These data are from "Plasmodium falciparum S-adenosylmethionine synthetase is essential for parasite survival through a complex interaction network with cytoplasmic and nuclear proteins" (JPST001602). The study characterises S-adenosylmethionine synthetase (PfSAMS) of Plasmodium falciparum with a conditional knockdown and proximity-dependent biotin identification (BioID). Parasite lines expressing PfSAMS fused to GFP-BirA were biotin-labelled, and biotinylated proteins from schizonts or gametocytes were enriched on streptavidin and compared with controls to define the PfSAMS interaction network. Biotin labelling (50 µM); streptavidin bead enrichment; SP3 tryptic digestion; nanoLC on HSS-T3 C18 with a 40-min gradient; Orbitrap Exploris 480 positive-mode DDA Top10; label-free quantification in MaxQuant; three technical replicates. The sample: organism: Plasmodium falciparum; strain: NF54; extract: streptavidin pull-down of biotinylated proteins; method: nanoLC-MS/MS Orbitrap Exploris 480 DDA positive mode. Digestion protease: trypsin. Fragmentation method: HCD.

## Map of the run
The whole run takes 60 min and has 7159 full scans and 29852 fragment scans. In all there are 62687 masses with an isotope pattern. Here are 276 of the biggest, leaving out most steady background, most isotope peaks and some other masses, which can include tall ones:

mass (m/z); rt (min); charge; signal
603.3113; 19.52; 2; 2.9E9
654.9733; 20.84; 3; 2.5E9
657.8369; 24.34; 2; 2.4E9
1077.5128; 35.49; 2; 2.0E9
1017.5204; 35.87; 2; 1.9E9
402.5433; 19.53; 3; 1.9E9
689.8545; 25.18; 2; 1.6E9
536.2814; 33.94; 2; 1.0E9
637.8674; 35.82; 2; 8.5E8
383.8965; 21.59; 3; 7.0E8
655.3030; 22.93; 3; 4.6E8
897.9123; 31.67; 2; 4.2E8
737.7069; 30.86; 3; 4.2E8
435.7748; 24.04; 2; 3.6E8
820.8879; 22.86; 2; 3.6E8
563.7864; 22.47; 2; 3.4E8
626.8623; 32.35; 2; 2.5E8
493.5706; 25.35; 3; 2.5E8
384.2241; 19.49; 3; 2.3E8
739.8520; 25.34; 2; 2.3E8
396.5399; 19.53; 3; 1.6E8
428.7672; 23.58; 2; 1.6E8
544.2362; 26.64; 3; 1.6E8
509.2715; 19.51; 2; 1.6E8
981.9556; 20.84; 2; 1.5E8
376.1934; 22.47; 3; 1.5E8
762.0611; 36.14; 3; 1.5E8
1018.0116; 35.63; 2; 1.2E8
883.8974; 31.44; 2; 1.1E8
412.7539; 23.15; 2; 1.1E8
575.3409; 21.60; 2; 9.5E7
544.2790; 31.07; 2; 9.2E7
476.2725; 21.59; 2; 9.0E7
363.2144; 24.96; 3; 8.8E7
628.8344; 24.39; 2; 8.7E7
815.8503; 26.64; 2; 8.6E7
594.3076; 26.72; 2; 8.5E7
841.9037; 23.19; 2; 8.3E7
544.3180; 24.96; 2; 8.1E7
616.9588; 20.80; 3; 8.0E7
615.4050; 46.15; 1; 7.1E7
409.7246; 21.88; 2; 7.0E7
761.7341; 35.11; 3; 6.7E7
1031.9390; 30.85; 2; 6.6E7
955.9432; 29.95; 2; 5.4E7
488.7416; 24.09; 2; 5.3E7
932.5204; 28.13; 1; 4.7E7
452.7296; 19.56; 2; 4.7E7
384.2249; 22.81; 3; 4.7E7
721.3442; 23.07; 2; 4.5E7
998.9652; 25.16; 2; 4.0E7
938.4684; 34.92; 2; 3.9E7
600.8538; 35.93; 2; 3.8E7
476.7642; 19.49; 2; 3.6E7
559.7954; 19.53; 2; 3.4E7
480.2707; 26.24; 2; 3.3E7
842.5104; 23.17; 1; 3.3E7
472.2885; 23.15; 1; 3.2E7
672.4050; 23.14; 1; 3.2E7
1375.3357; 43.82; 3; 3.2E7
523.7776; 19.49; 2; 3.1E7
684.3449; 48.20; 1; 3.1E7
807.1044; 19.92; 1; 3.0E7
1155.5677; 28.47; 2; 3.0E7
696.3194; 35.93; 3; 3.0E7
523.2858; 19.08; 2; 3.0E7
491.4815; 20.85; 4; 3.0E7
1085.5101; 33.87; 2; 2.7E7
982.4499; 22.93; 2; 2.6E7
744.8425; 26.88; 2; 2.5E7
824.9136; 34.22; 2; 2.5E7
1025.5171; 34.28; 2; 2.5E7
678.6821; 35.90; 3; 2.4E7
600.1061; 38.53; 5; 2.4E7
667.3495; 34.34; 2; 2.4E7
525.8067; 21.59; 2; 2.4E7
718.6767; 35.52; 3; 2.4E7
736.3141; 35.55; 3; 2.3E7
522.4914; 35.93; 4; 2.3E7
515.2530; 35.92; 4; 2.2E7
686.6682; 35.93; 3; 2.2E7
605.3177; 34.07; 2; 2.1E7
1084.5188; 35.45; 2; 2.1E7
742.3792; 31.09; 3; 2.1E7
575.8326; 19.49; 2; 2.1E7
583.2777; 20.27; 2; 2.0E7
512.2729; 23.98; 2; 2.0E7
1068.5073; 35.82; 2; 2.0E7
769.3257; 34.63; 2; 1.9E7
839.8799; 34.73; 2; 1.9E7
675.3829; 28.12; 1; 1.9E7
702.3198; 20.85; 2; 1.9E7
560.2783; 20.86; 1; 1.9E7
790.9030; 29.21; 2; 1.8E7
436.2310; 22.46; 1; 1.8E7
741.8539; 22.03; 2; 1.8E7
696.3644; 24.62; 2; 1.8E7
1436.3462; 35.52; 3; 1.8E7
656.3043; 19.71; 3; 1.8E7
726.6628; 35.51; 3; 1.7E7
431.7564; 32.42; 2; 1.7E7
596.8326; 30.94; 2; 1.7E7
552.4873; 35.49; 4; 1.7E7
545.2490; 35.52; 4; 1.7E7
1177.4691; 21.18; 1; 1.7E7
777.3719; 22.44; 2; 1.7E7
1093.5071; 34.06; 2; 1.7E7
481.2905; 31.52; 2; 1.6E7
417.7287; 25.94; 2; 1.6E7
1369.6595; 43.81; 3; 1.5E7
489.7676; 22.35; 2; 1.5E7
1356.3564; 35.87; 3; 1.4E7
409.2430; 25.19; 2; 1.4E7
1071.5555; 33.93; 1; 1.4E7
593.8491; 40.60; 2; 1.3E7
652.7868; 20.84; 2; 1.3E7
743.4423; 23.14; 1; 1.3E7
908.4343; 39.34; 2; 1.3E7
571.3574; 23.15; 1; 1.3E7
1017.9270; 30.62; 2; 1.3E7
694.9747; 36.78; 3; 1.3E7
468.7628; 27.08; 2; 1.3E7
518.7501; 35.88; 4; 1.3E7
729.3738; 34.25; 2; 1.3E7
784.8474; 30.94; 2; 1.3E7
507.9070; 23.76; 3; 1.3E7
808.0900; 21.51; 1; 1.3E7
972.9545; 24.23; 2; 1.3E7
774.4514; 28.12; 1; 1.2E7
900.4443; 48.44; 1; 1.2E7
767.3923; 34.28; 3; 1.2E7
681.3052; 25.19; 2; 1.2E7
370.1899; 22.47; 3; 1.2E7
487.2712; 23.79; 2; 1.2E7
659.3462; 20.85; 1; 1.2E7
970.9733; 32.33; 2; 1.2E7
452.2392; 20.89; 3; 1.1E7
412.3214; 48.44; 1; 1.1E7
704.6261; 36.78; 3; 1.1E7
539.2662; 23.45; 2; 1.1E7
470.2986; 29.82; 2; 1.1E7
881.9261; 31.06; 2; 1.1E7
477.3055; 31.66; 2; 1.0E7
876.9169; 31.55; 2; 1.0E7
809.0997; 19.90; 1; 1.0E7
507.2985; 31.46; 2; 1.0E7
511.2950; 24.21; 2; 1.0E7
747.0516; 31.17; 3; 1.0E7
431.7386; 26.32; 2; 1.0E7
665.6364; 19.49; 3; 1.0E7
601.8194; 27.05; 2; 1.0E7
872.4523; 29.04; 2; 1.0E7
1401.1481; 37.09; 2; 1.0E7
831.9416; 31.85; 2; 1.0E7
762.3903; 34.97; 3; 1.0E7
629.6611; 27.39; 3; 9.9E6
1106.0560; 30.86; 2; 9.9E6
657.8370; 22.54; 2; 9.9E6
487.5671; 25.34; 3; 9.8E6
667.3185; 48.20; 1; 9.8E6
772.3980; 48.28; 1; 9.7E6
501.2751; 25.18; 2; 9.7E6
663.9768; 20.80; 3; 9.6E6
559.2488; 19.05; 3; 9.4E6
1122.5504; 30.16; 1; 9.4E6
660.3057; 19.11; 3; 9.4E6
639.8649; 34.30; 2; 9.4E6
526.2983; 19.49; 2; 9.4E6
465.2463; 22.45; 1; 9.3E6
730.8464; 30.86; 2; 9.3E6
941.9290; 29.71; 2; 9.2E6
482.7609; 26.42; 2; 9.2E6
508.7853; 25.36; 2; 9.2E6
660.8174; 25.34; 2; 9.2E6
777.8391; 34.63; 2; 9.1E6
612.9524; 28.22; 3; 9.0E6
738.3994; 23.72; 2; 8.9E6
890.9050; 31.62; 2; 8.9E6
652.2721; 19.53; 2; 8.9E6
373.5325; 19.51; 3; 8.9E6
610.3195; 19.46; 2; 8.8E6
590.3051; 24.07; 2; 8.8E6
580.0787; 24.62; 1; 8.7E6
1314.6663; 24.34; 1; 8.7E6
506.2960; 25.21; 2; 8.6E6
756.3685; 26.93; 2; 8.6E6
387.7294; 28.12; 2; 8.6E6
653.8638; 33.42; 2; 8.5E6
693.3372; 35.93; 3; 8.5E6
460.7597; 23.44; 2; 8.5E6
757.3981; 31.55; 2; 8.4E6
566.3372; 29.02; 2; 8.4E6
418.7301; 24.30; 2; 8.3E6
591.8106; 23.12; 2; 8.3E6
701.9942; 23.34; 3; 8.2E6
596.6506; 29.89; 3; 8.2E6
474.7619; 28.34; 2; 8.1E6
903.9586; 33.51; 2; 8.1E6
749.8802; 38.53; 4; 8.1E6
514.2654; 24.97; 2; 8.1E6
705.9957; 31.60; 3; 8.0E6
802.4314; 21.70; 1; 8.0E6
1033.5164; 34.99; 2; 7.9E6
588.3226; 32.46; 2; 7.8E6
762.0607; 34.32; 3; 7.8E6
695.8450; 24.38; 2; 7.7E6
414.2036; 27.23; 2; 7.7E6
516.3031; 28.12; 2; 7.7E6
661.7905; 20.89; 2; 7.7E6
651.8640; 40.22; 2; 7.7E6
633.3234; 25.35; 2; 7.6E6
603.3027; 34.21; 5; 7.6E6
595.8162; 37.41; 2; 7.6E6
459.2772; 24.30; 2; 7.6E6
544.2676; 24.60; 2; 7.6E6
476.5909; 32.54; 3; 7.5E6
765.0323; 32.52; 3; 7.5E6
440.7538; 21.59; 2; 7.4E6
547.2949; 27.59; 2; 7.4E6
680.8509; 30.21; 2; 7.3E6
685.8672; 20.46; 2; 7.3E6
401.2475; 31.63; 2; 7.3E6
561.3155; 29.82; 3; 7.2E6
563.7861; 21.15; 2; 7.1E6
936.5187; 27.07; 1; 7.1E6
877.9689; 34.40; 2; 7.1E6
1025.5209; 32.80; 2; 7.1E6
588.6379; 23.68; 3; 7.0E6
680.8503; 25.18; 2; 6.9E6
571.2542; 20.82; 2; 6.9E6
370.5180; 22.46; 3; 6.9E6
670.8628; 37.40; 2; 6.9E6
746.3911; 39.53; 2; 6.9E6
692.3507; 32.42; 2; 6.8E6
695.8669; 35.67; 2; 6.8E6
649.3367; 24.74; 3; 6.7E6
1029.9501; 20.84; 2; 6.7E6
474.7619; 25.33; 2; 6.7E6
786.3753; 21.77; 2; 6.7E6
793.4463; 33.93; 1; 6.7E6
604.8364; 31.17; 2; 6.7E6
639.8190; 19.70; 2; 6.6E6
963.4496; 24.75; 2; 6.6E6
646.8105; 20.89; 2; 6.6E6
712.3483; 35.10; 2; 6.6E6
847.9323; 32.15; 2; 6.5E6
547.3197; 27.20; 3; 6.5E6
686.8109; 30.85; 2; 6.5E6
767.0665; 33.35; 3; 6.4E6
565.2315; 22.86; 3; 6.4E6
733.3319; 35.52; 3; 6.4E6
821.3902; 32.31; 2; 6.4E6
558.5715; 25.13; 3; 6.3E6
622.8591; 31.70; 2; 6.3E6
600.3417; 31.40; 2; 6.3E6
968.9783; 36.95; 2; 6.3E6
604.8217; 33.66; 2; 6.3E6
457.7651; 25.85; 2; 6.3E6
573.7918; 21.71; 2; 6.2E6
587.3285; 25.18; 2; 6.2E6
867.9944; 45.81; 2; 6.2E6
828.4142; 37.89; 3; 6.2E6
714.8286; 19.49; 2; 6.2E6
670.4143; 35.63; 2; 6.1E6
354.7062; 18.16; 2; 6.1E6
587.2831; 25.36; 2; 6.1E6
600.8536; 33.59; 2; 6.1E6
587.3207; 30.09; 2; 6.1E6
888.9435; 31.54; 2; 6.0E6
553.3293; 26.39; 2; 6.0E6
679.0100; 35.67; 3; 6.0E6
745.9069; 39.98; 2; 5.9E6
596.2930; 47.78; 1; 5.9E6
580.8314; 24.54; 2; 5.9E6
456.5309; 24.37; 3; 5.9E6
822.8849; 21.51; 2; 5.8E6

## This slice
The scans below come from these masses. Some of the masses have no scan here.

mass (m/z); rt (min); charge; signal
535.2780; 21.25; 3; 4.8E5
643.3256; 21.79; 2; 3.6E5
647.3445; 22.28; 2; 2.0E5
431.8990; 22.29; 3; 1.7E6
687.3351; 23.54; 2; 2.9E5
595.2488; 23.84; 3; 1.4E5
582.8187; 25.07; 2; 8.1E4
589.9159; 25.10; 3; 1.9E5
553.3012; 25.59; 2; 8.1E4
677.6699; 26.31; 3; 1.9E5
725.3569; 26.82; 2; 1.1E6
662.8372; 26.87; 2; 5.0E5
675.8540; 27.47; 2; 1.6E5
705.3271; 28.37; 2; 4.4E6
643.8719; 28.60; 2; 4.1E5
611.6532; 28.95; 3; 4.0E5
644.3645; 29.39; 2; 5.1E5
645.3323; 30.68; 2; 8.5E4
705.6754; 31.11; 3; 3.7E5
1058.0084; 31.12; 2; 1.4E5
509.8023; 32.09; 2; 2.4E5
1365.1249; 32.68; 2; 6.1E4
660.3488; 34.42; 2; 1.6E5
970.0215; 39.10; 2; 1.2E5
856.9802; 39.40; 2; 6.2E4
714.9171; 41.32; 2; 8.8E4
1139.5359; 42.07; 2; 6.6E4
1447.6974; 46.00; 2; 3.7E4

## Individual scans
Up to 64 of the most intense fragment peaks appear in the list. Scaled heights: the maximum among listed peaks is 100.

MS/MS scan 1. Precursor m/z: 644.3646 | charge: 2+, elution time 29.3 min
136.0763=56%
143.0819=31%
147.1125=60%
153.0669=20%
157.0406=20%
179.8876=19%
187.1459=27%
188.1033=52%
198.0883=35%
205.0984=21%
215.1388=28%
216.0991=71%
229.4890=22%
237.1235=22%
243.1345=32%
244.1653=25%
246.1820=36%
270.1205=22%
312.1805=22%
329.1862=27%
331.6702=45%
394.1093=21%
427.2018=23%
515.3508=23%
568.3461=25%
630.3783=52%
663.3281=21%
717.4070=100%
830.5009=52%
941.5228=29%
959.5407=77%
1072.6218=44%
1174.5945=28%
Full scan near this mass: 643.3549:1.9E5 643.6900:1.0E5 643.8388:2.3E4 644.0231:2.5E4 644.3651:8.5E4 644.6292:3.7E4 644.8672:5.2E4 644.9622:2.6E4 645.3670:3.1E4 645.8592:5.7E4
Potential peptides: {"NTLELSN[+0.9840]GVIVK": "98%"}
Annotation: y7 = 717.41 | y9 = 959.54 | b2 = 216.10 | y1 = 147.11 | y6 = 630.38 | a2 = 188.10 | y8 = 830.50 | y10 = 1072.62 | y2 = 246.18 | b2-H2O = 198.09 | LE internal = 243.13 | y9-H2O = 941.52 | TL internal = 215.14 | TL-CO internal = 187.15 | b3 = 329.19 | y5 = 515.35

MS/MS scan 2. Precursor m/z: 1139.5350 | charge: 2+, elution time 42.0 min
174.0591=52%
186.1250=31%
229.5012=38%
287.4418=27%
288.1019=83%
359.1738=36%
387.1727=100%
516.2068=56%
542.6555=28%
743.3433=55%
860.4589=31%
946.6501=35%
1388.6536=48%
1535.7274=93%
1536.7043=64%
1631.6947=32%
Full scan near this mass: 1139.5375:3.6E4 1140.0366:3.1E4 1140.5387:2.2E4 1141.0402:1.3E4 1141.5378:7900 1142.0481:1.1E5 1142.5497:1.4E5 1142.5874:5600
Potential peptides: {"[+42.0106]-MNVENIFGNEEVNVEEIEK": "90%"}
Annotation: b3 = 387.17 | y13 = 1535.73 | b2 = 288.10 | b4 = 516.21 | b6 = 743.34 | b1 = 174.06 | y12 = 1388.65 | a3 = 359.17

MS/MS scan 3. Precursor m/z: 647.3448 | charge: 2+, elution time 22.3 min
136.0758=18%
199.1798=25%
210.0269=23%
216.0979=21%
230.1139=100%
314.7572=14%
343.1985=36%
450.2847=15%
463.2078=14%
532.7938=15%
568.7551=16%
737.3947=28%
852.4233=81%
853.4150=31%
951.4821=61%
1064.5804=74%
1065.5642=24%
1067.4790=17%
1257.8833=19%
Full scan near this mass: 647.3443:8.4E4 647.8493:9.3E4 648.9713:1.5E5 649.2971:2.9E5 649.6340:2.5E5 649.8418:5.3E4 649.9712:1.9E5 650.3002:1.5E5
Potential peptides: {"TQLVDTADKFR": "99%"}
Annotation: b2 = 230.11 | y7 = 852.42 | y9 = 1064.58 | y8 = 951.48 | b3 = 343.20 | y6 = 737.39 | y3 = 450.28 | y9^2 = 532.79

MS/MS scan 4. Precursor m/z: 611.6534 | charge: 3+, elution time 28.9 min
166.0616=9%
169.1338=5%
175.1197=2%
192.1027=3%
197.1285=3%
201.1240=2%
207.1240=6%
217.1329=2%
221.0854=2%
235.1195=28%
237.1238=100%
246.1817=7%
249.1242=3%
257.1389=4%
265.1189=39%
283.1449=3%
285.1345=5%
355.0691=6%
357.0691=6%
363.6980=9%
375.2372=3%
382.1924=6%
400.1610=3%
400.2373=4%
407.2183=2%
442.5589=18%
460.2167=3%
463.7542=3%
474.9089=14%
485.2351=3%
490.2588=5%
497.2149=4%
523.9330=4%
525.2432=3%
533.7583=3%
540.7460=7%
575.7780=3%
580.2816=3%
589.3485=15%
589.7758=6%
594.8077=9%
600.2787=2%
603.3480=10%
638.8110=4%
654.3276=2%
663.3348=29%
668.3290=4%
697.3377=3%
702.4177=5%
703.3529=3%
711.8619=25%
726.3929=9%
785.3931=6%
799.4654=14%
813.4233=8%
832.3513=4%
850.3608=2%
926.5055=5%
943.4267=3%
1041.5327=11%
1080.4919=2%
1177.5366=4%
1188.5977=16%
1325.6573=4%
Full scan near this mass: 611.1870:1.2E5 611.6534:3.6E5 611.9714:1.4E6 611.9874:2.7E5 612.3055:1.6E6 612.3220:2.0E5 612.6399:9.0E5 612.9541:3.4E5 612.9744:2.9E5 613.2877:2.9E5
Potential peptides: {"EFSENKDIAPVIDVTR": "90%"}
Annotation: y4-NH3^2 = 237.12 | b12-H2O^2 = 663.33 | y7 = 799.47 | y5 = 603.35 | y13-H2O^2 = 726.39 | y6 = 702.42 | y4 = 490.26 | y7^2 = 400.24 | b7-H2O = 832.35 | a2 = 249.12 | y3 = 375.24 | y1 = 175.12 | b7 = 850.36

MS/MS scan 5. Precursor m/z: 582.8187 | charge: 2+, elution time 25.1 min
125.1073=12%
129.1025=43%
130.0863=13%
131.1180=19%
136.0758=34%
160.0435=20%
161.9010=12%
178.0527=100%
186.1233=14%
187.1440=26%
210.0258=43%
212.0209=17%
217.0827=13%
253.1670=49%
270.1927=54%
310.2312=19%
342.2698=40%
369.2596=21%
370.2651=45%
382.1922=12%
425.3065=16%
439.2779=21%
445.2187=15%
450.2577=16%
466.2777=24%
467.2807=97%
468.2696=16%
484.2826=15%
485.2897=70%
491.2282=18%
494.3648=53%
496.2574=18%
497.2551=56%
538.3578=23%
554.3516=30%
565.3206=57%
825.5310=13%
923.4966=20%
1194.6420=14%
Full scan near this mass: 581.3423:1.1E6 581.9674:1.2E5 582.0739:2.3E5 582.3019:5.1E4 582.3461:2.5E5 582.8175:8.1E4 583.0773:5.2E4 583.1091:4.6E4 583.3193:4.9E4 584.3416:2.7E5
Potential peptides: {"RLSQDAYRR": "25%"}
Annotation: b4-H2O = 467.28 | b4 = 485.29 | y4 = 565.32 | b2 = 270.19 | b2-NH3 = 253.17 | Y immonium = 136.08 | y8-NH3^2 = 496.26

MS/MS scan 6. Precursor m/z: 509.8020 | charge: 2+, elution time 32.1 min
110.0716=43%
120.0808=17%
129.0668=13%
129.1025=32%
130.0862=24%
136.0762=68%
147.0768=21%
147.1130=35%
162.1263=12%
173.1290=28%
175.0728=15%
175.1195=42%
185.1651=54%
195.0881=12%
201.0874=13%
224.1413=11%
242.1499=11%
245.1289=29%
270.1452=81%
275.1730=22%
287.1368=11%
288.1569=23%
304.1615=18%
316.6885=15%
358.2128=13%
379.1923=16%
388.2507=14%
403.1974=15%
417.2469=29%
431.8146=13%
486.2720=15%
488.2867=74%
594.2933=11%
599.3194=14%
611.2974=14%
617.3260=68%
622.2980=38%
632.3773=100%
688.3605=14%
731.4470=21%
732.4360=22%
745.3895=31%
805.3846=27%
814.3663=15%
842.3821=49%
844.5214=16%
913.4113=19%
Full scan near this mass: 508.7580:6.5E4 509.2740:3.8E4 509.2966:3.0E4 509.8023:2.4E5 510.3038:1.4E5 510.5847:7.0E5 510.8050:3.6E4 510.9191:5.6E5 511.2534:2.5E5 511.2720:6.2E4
Potential peptides: {"SSLVPFIQK": "99%"}
Annotation: y5 = 632.38 | b3-H2O = 270.15 | y1 = 147.11 | y1-H2O = 129.10 | y1-NH3 = 130.09 | b3 = 288.16 | y2 = 275.17 | a2 = 147.08 | y6 = 731.45 | F immonium = 120.08 | y7 = 844.52 | b2 = 175.07 | PFIQ internal = 486.27 | y5^2 = 316.69 | y3 = 388.25 | PFI internal = 358.21

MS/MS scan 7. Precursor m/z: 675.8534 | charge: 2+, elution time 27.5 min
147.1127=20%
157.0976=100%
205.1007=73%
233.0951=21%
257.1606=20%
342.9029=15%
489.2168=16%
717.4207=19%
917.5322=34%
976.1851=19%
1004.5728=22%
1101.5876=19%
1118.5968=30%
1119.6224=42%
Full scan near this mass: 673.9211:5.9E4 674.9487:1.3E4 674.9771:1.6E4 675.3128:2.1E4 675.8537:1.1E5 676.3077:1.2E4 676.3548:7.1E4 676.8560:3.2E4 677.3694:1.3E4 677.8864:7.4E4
Potential peptides: {"TMNSSLSLELQK": "90%"}
Annotation: a2 = 205.10 | y8 = 917.53 | y10 = 1118.60 | y9 = 1004.57 | b2 = 233.10 | y1 = 147.11 | y2-H2O = 257.16 | y10-NH3 = 1101.59 | y6 = 717.42

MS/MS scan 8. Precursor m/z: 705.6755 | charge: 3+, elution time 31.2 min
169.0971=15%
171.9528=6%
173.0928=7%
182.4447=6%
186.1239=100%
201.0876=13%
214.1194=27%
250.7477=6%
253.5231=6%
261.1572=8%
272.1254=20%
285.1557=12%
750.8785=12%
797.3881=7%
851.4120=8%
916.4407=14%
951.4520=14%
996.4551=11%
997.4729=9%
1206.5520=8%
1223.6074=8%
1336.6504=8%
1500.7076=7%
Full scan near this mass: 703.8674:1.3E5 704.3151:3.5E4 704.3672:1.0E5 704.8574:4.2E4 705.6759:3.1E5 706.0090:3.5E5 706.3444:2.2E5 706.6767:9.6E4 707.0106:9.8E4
Potential peptides: {"NVAEAMYLNIKDEDTFNK": "90%"}
Annotation: a2 = 186.12 | b2 = 214.12 | AEA internal = 272.13 | y16^2 = 951.45 | AE internal = 201.09 | b3 = 285.16 | y8 = 996.46 | y2 = 261.16 | y14^2 = 851.41 | y10 = 1223.61 | y11 = 1336.65 | y10-NH3 = 1206.55 | AE-CO internal = 173.09

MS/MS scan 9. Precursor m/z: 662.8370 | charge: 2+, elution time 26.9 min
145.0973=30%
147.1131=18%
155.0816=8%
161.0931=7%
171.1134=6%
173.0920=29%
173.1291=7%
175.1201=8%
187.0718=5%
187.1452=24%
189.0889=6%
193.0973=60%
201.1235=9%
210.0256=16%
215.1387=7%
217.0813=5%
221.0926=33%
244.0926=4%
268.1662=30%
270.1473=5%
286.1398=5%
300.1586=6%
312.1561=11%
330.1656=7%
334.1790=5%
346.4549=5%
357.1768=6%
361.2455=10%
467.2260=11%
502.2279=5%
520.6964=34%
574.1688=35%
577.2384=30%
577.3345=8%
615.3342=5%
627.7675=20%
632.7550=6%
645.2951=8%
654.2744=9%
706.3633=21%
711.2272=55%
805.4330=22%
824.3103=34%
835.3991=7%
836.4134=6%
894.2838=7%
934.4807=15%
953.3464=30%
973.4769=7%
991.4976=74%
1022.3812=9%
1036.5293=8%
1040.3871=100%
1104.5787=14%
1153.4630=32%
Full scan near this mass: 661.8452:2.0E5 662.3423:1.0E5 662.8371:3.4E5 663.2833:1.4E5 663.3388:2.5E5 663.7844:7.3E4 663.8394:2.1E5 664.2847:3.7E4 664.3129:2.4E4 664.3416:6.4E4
Potential peptides: {"GYLGEVESETIK": "99%"}
Annotation: y9 = 991.50 | a2 = 193.10 | b2 = 221.09 | y7 = 805.43 | y6 = 706.36 | y1 = 147.11 | y8 = 934.48 | y10 = 1104.58 | y3 = 361.25 | LGE internal = 300.16 | b3 = 334.18 | b5-H2O = 502.23 | GEV internal = 286.14

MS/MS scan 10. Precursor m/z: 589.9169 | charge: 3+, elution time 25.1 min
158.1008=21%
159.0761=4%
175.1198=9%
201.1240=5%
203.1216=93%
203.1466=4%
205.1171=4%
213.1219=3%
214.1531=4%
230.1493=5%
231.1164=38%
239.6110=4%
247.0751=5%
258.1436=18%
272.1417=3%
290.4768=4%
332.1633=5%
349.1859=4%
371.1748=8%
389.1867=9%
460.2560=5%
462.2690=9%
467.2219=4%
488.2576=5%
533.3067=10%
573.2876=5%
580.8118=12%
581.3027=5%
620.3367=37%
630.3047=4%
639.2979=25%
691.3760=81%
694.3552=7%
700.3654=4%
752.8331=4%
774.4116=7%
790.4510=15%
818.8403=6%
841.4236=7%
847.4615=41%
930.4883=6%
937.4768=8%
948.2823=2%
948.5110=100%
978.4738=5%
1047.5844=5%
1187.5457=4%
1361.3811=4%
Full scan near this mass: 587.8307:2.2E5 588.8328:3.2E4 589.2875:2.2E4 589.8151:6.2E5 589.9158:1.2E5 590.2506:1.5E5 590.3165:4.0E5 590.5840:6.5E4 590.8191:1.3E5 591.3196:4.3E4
Potential peptides: {"MDEDPSDHFNIYER": "90%"}
Annotation: y10^2 = 639.30 | y1 = 175.12 | y6 = 841.42 | y5 = 694.36 | y13^2 = 818.84 | b2 = 247.08 | y7 = 978.47 | y12-NH3^2 = 752.83 | y3 = 467.22 | y10-H2O^2 = 630.30
Probable second peptide in the scan: MVTGVASALSSR [z=2] - b2 = 231.12 | b3 = 332.16 | y3 = 349.19 | b4 = 389.19 | y4 = 462.27 | y5 = 533.31 | y6 = 620.34 | y7 = 691.38 | y9 = 847.46 | y10 = 948.51 | y11 = 1047.58

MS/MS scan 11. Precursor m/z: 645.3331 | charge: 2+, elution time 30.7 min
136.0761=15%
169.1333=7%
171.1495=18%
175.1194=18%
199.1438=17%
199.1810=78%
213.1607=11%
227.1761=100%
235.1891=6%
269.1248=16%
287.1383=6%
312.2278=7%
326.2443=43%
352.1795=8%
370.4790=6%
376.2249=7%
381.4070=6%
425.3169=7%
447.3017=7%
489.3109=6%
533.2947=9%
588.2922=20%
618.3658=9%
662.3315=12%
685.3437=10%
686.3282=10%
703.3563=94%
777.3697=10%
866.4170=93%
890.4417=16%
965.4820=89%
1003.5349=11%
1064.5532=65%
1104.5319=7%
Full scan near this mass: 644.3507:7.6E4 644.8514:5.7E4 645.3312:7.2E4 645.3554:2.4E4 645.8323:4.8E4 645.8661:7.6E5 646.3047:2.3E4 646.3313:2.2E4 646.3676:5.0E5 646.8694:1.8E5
Potential peptides: {"NATIIDEMNLR": "90%"}
Annotation: y1 = 175.12 | b3-H2O = 269.12 | y7 = 890.44 | y5 = 662.33 | y8 = 1003.53 | y6 = 777.37 | y4 = 533.29 | b3 = 287.14

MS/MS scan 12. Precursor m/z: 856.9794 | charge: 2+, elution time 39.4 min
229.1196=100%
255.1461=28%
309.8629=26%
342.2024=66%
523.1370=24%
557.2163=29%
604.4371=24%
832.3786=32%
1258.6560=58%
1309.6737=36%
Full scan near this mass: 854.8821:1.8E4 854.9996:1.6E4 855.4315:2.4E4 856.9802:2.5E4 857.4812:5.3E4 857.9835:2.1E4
Potential peptides: {"VELLKMLDHINIM[+15.9949]K": "30%", "VELLKM[+15.9949]LDHINIMK": "25%"}
Annotation (top candidate): b2 = 229.12 | b3 = 342.20 | y10 = 1258.66

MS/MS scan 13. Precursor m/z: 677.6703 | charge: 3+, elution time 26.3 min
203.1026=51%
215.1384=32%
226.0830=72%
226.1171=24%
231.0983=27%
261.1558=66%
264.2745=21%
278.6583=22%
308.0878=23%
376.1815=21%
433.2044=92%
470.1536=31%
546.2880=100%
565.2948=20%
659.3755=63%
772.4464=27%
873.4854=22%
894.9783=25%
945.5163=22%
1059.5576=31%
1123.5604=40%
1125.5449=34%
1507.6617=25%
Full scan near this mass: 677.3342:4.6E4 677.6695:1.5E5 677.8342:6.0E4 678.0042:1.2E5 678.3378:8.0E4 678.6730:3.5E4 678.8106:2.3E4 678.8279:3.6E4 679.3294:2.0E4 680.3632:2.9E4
Potential peptides: {"ENEDIENKGETLILGDNK": "90%"}
Annotation: y5 = 546.29 | y4 = 433.20 | b2-H2O = 226.08 | y2 = 261.16 | y6 = 659.38 | ET-CO internal = 203.10 | TL internal = 215.14 | b4-H2O = 470.15 | y10 = 1059.56 | y7 = 772.45 | ET internal = 231.10 | y3 = 376.18

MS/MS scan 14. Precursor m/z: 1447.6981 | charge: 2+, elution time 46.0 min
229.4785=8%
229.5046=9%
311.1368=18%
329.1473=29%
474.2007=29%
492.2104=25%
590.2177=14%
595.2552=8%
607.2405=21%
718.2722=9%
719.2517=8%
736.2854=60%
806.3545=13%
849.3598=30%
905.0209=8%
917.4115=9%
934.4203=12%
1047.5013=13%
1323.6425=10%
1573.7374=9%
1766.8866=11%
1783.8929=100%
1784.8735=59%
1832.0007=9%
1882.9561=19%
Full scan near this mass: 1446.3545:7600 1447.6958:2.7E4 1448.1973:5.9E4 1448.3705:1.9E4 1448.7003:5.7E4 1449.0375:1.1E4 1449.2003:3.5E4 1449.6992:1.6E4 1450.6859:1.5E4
Potential peptides: {"[+42.0106]-ANTYDELYVPLSYYILQNEGGNTSK": "99%"}
Annotation: y16 = 1783.89 | b6 = 736.29 | b7 = 849.36 | b4-H2O = 474.20 | b3 = 329.15 | b4 = 492.21 | b5 = 607.24 | y17 = 1882.96 | b3-H2O = 311.14 | b5-NH3 = 590.22 | y10 = 1047.50 | y8 = 806.35 | y9 = 934.42 | y16-NH3 = 1766.89 | y12 = 1323.64 | y9-NH3 = 917.41 | y14 = 1573.74 | b6-H2O = 718.27 | b6-NH3 = 719.25

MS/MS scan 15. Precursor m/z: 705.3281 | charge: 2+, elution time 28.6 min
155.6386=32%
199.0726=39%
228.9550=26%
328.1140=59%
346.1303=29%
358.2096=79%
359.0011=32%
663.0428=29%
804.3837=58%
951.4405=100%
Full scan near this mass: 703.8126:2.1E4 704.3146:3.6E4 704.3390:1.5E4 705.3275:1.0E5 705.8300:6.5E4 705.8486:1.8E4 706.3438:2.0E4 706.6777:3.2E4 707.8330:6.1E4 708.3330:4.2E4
Potential peptides: {"ESELFDNIEDAK": "90%"}
Annotation: y8 = 951.44 | b3-H2O = 328.11 | y7 = 804.38 | b2-H2O = 199.07 | b3 = 346.13

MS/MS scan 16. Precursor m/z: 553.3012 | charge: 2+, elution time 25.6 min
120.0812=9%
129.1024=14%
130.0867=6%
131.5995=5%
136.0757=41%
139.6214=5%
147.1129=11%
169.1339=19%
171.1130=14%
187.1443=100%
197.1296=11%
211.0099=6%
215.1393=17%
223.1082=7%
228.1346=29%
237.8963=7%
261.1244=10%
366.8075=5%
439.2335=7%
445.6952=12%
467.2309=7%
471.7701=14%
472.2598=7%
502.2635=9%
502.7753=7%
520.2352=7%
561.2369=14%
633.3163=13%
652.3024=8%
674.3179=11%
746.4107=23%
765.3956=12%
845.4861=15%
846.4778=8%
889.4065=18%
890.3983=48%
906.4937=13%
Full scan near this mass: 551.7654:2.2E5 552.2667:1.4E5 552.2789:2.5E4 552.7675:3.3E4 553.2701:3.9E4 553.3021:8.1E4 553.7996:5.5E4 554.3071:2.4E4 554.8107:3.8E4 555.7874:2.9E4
Potential peptides: {"YPVLLSNGDK": "99%"}
Annotation: Y immonium = 136.08 | y7 = 746.41 | y8 = 845.49 | y1-H2O = 129.10 | y9^2 = 471.77 | y6 = 633.32 | y1 = 147.11 | b2 = 261.12 | y5 = 520.24 | y1-NH3 = 130.09

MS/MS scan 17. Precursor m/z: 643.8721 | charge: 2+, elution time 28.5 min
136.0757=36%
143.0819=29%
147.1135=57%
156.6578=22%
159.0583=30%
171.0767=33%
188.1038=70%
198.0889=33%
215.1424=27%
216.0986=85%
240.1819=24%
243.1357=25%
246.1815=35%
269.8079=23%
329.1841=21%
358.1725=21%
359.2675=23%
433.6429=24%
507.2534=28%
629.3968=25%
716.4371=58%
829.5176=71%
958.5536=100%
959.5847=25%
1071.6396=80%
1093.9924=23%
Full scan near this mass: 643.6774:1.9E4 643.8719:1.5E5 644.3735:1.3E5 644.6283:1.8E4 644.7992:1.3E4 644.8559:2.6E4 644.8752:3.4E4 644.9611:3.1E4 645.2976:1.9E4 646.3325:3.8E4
Against scan 1, the neutral mass is about 0.98 Da lighter. The peaks in common include scan 1's b2, b3, y1 and y2. Moved by the same mass: that scan's y6 to 629.40, y7 to 716.44, y8 to 829.52, y9 to 958.55, y10 to 1071.64.
Potential peptides: {"NTLELSNGVIVK": "99%"}
Annotation: y9 = 958.55 | b2 = 216.10 | y10 = 1071.64 | y8 = 829.52 | a2 = 188.10 | y7 = 716.44 | y1 = 147.11 | y2 = 246.18 | b2-H2O = 198.09 | LE internal = 243.14 | y6 = 629.40 | y3 = 359.27 | SNGV internal = 358.17 | b3 = 329.18

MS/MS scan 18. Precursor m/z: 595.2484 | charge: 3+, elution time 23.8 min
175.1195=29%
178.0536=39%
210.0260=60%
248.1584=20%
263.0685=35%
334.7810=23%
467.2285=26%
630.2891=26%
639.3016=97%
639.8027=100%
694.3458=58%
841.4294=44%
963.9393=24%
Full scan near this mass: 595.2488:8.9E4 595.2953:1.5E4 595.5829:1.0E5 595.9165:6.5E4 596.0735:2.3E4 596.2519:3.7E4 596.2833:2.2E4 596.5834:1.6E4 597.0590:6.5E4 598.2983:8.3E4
Against scan 10, this peptide measures about 15.99 Da heavier. Shared peaks include scan 10's y1, y3, y5, y6 and y10^2. Moved by the same mass: that scan's b2 to 263.07.
Potential peptides: {"M[+15.9949]DEDPSDHFNIYER": "90%"}
Annotation: y10^2 iso1 = 639.80 | y10^2 = 639.30 | y5 = 694.35 | y6 = 841.43 | b2 = 263.07 | y1 = 175.12 | y3 = 467.23 | y10-H2O^2 = 630.29

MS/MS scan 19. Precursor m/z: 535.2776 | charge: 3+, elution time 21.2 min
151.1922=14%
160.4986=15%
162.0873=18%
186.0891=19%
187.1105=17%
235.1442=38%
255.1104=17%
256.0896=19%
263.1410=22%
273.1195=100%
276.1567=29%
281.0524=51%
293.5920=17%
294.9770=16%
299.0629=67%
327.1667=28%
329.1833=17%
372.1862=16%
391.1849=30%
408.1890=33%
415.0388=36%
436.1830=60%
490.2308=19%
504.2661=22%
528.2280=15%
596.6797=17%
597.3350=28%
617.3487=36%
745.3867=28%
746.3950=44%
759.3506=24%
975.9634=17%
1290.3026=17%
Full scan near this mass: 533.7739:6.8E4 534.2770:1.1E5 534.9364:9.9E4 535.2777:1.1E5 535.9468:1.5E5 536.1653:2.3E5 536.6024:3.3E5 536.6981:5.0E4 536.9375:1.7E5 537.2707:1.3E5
Potential peptides: {"KAESQTNVEILDEK": "99%"}
Annotation: y6 = 746.40 | y5 = 617.35 | y3 = 391.18 | y2 = 276.16 | b7 = 759.35 | y4 = 504.27 | b3 = 329.18

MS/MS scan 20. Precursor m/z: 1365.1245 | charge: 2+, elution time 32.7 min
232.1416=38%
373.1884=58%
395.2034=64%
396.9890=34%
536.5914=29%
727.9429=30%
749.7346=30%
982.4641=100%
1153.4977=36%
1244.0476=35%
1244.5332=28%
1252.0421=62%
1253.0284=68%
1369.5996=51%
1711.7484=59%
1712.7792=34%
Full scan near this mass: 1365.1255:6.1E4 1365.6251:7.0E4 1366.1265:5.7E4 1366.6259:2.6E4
Potential peptides: {"IIPQFMC[+57.0215]QGGDITNGN[+0.9840]GSGGESIYGR": "50%", "IIPQFMC[+57.0215]QGGDITN[+0.9840]GNGSGGESIYGR": "5%"}
Annotation (top candidate): y10 = 982.46 | y3 = 395.20 | y24^2 = 1252.04 | y18 = 1711.75 | PQF internal = 373.19 | y14 = 1369.60 | y2 = 232.14

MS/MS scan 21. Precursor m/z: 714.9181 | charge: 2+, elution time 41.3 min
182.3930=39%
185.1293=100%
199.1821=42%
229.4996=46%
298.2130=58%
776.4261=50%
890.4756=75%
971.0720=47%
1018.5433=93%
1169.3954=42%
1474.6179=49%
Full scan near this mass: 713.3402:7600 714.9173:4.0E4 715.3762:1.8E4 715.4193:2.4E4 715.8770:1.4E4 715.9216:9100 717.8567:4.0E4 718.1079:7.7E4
Potential peptides: {"IALIQNPLDYIR": "90%"}
Annotation: b2 = 185.13 | y8 = 1018.54 | y7 = 890.48 | b3 = 298.21 | y6 = 776.43

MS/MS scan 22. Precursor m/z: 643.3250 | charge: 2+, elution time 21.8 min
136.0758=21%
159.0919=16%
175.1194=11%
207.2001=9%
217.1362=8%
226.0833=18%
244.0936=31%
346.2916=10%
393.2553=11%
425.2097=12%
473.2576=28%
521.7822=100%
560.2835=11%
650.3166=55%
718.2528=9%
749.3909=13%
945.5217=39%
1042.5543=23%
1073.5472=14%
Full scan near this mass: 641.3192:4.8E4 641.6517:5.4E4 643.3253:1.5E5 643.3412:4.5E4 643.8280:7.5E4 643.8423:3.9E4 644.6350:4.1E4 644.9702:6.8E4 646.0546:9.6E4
Potential peptides: {"ENPPVVPQYDK": "99%"}
Annotation: y9^2 = 521.78 | y5 = 650.32 | y8 = 945.52 | b2 = 244.09 | y8^2 = 473.26 | y9 = 1042.55 | Y immonium = 136.08 | b2-H2O = 226.08 | y6 = 749.39 | y3 = 425.21

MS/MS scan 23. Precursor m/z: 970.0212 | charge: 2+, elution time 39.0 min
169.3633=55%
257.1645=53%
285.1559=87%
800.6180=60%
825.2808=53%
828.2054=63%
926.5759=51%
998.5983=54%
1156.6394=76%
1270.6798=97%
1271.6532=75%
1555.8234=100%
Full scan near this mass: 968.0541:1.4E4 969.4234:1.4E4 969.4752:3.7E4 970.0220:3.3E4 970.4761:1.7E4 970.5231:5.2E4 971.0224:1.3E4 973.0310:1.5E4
Potential peptides: {"VAGGVGDLNSASYYILLAR": "60%"}
Annotation: y14 = 1555.82 | y11 = 1270.68 | b4 = 285.16 | y10 = 1156.64

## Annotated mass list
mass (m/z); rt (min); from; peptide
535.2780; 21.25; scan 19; KAESQTNVEILDEK
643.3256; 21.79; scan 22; ENPPVVPQYDK
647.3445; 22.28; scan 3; TQLVDTADKFR
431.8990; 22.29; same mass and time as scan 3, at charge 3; TQLVDTADKFR
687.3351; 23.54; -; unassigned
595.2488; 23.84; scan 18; M[+15.9949]DEDPSDHFNIYER
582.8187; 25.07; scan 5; RLSQDAYRR (only a guess)
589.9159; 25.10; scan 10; MDEDPSDHFNIYER
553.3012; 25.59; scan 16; YPVLLSNGDK
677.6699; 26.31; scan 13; ENEDIENKGETLILGDNK
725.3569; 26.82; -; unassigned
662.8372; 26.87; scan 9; GYLGEVESETIK
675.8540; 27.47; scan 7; TMNSSLSLELQK
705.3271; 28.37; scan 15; ESELFDNIEDAK
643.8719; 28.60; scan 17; NTLELSNGVIVK
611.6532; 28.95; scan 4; EFSENKDIAPVIDVTR
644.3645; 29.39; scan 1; NTLELSN[+0.9840]GVIVK
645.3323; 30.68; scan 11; NATIIDEMNLR
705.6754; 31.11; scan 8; NVAEAMYLNIKDEDTFNK
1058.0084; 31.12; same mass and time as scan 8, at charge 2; NVAEAMYLNIKDEDTFNK
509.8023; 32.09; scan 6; SSLVPFIQK
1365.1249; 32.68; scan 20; IIPQFMC[+57.0215]QGGDITNGN[+0.9840]GSGGESIYGR (uncertain)
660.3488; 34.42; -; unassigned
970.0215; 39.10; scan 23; VAGGVGDLNSASYYILLAR (uncertain)
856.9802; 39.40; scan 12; VELLKMLDHINIM[+15.9949]K (only a guess)
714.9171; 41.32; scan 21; IALIQNPLDYIR
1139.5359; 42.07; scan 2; [+42.0106]-MNVENIFGNEEVNVEEIEK
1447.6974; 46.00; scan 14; [+42.0106]-ANTYDELYVPLSYYILQNEGGNTSK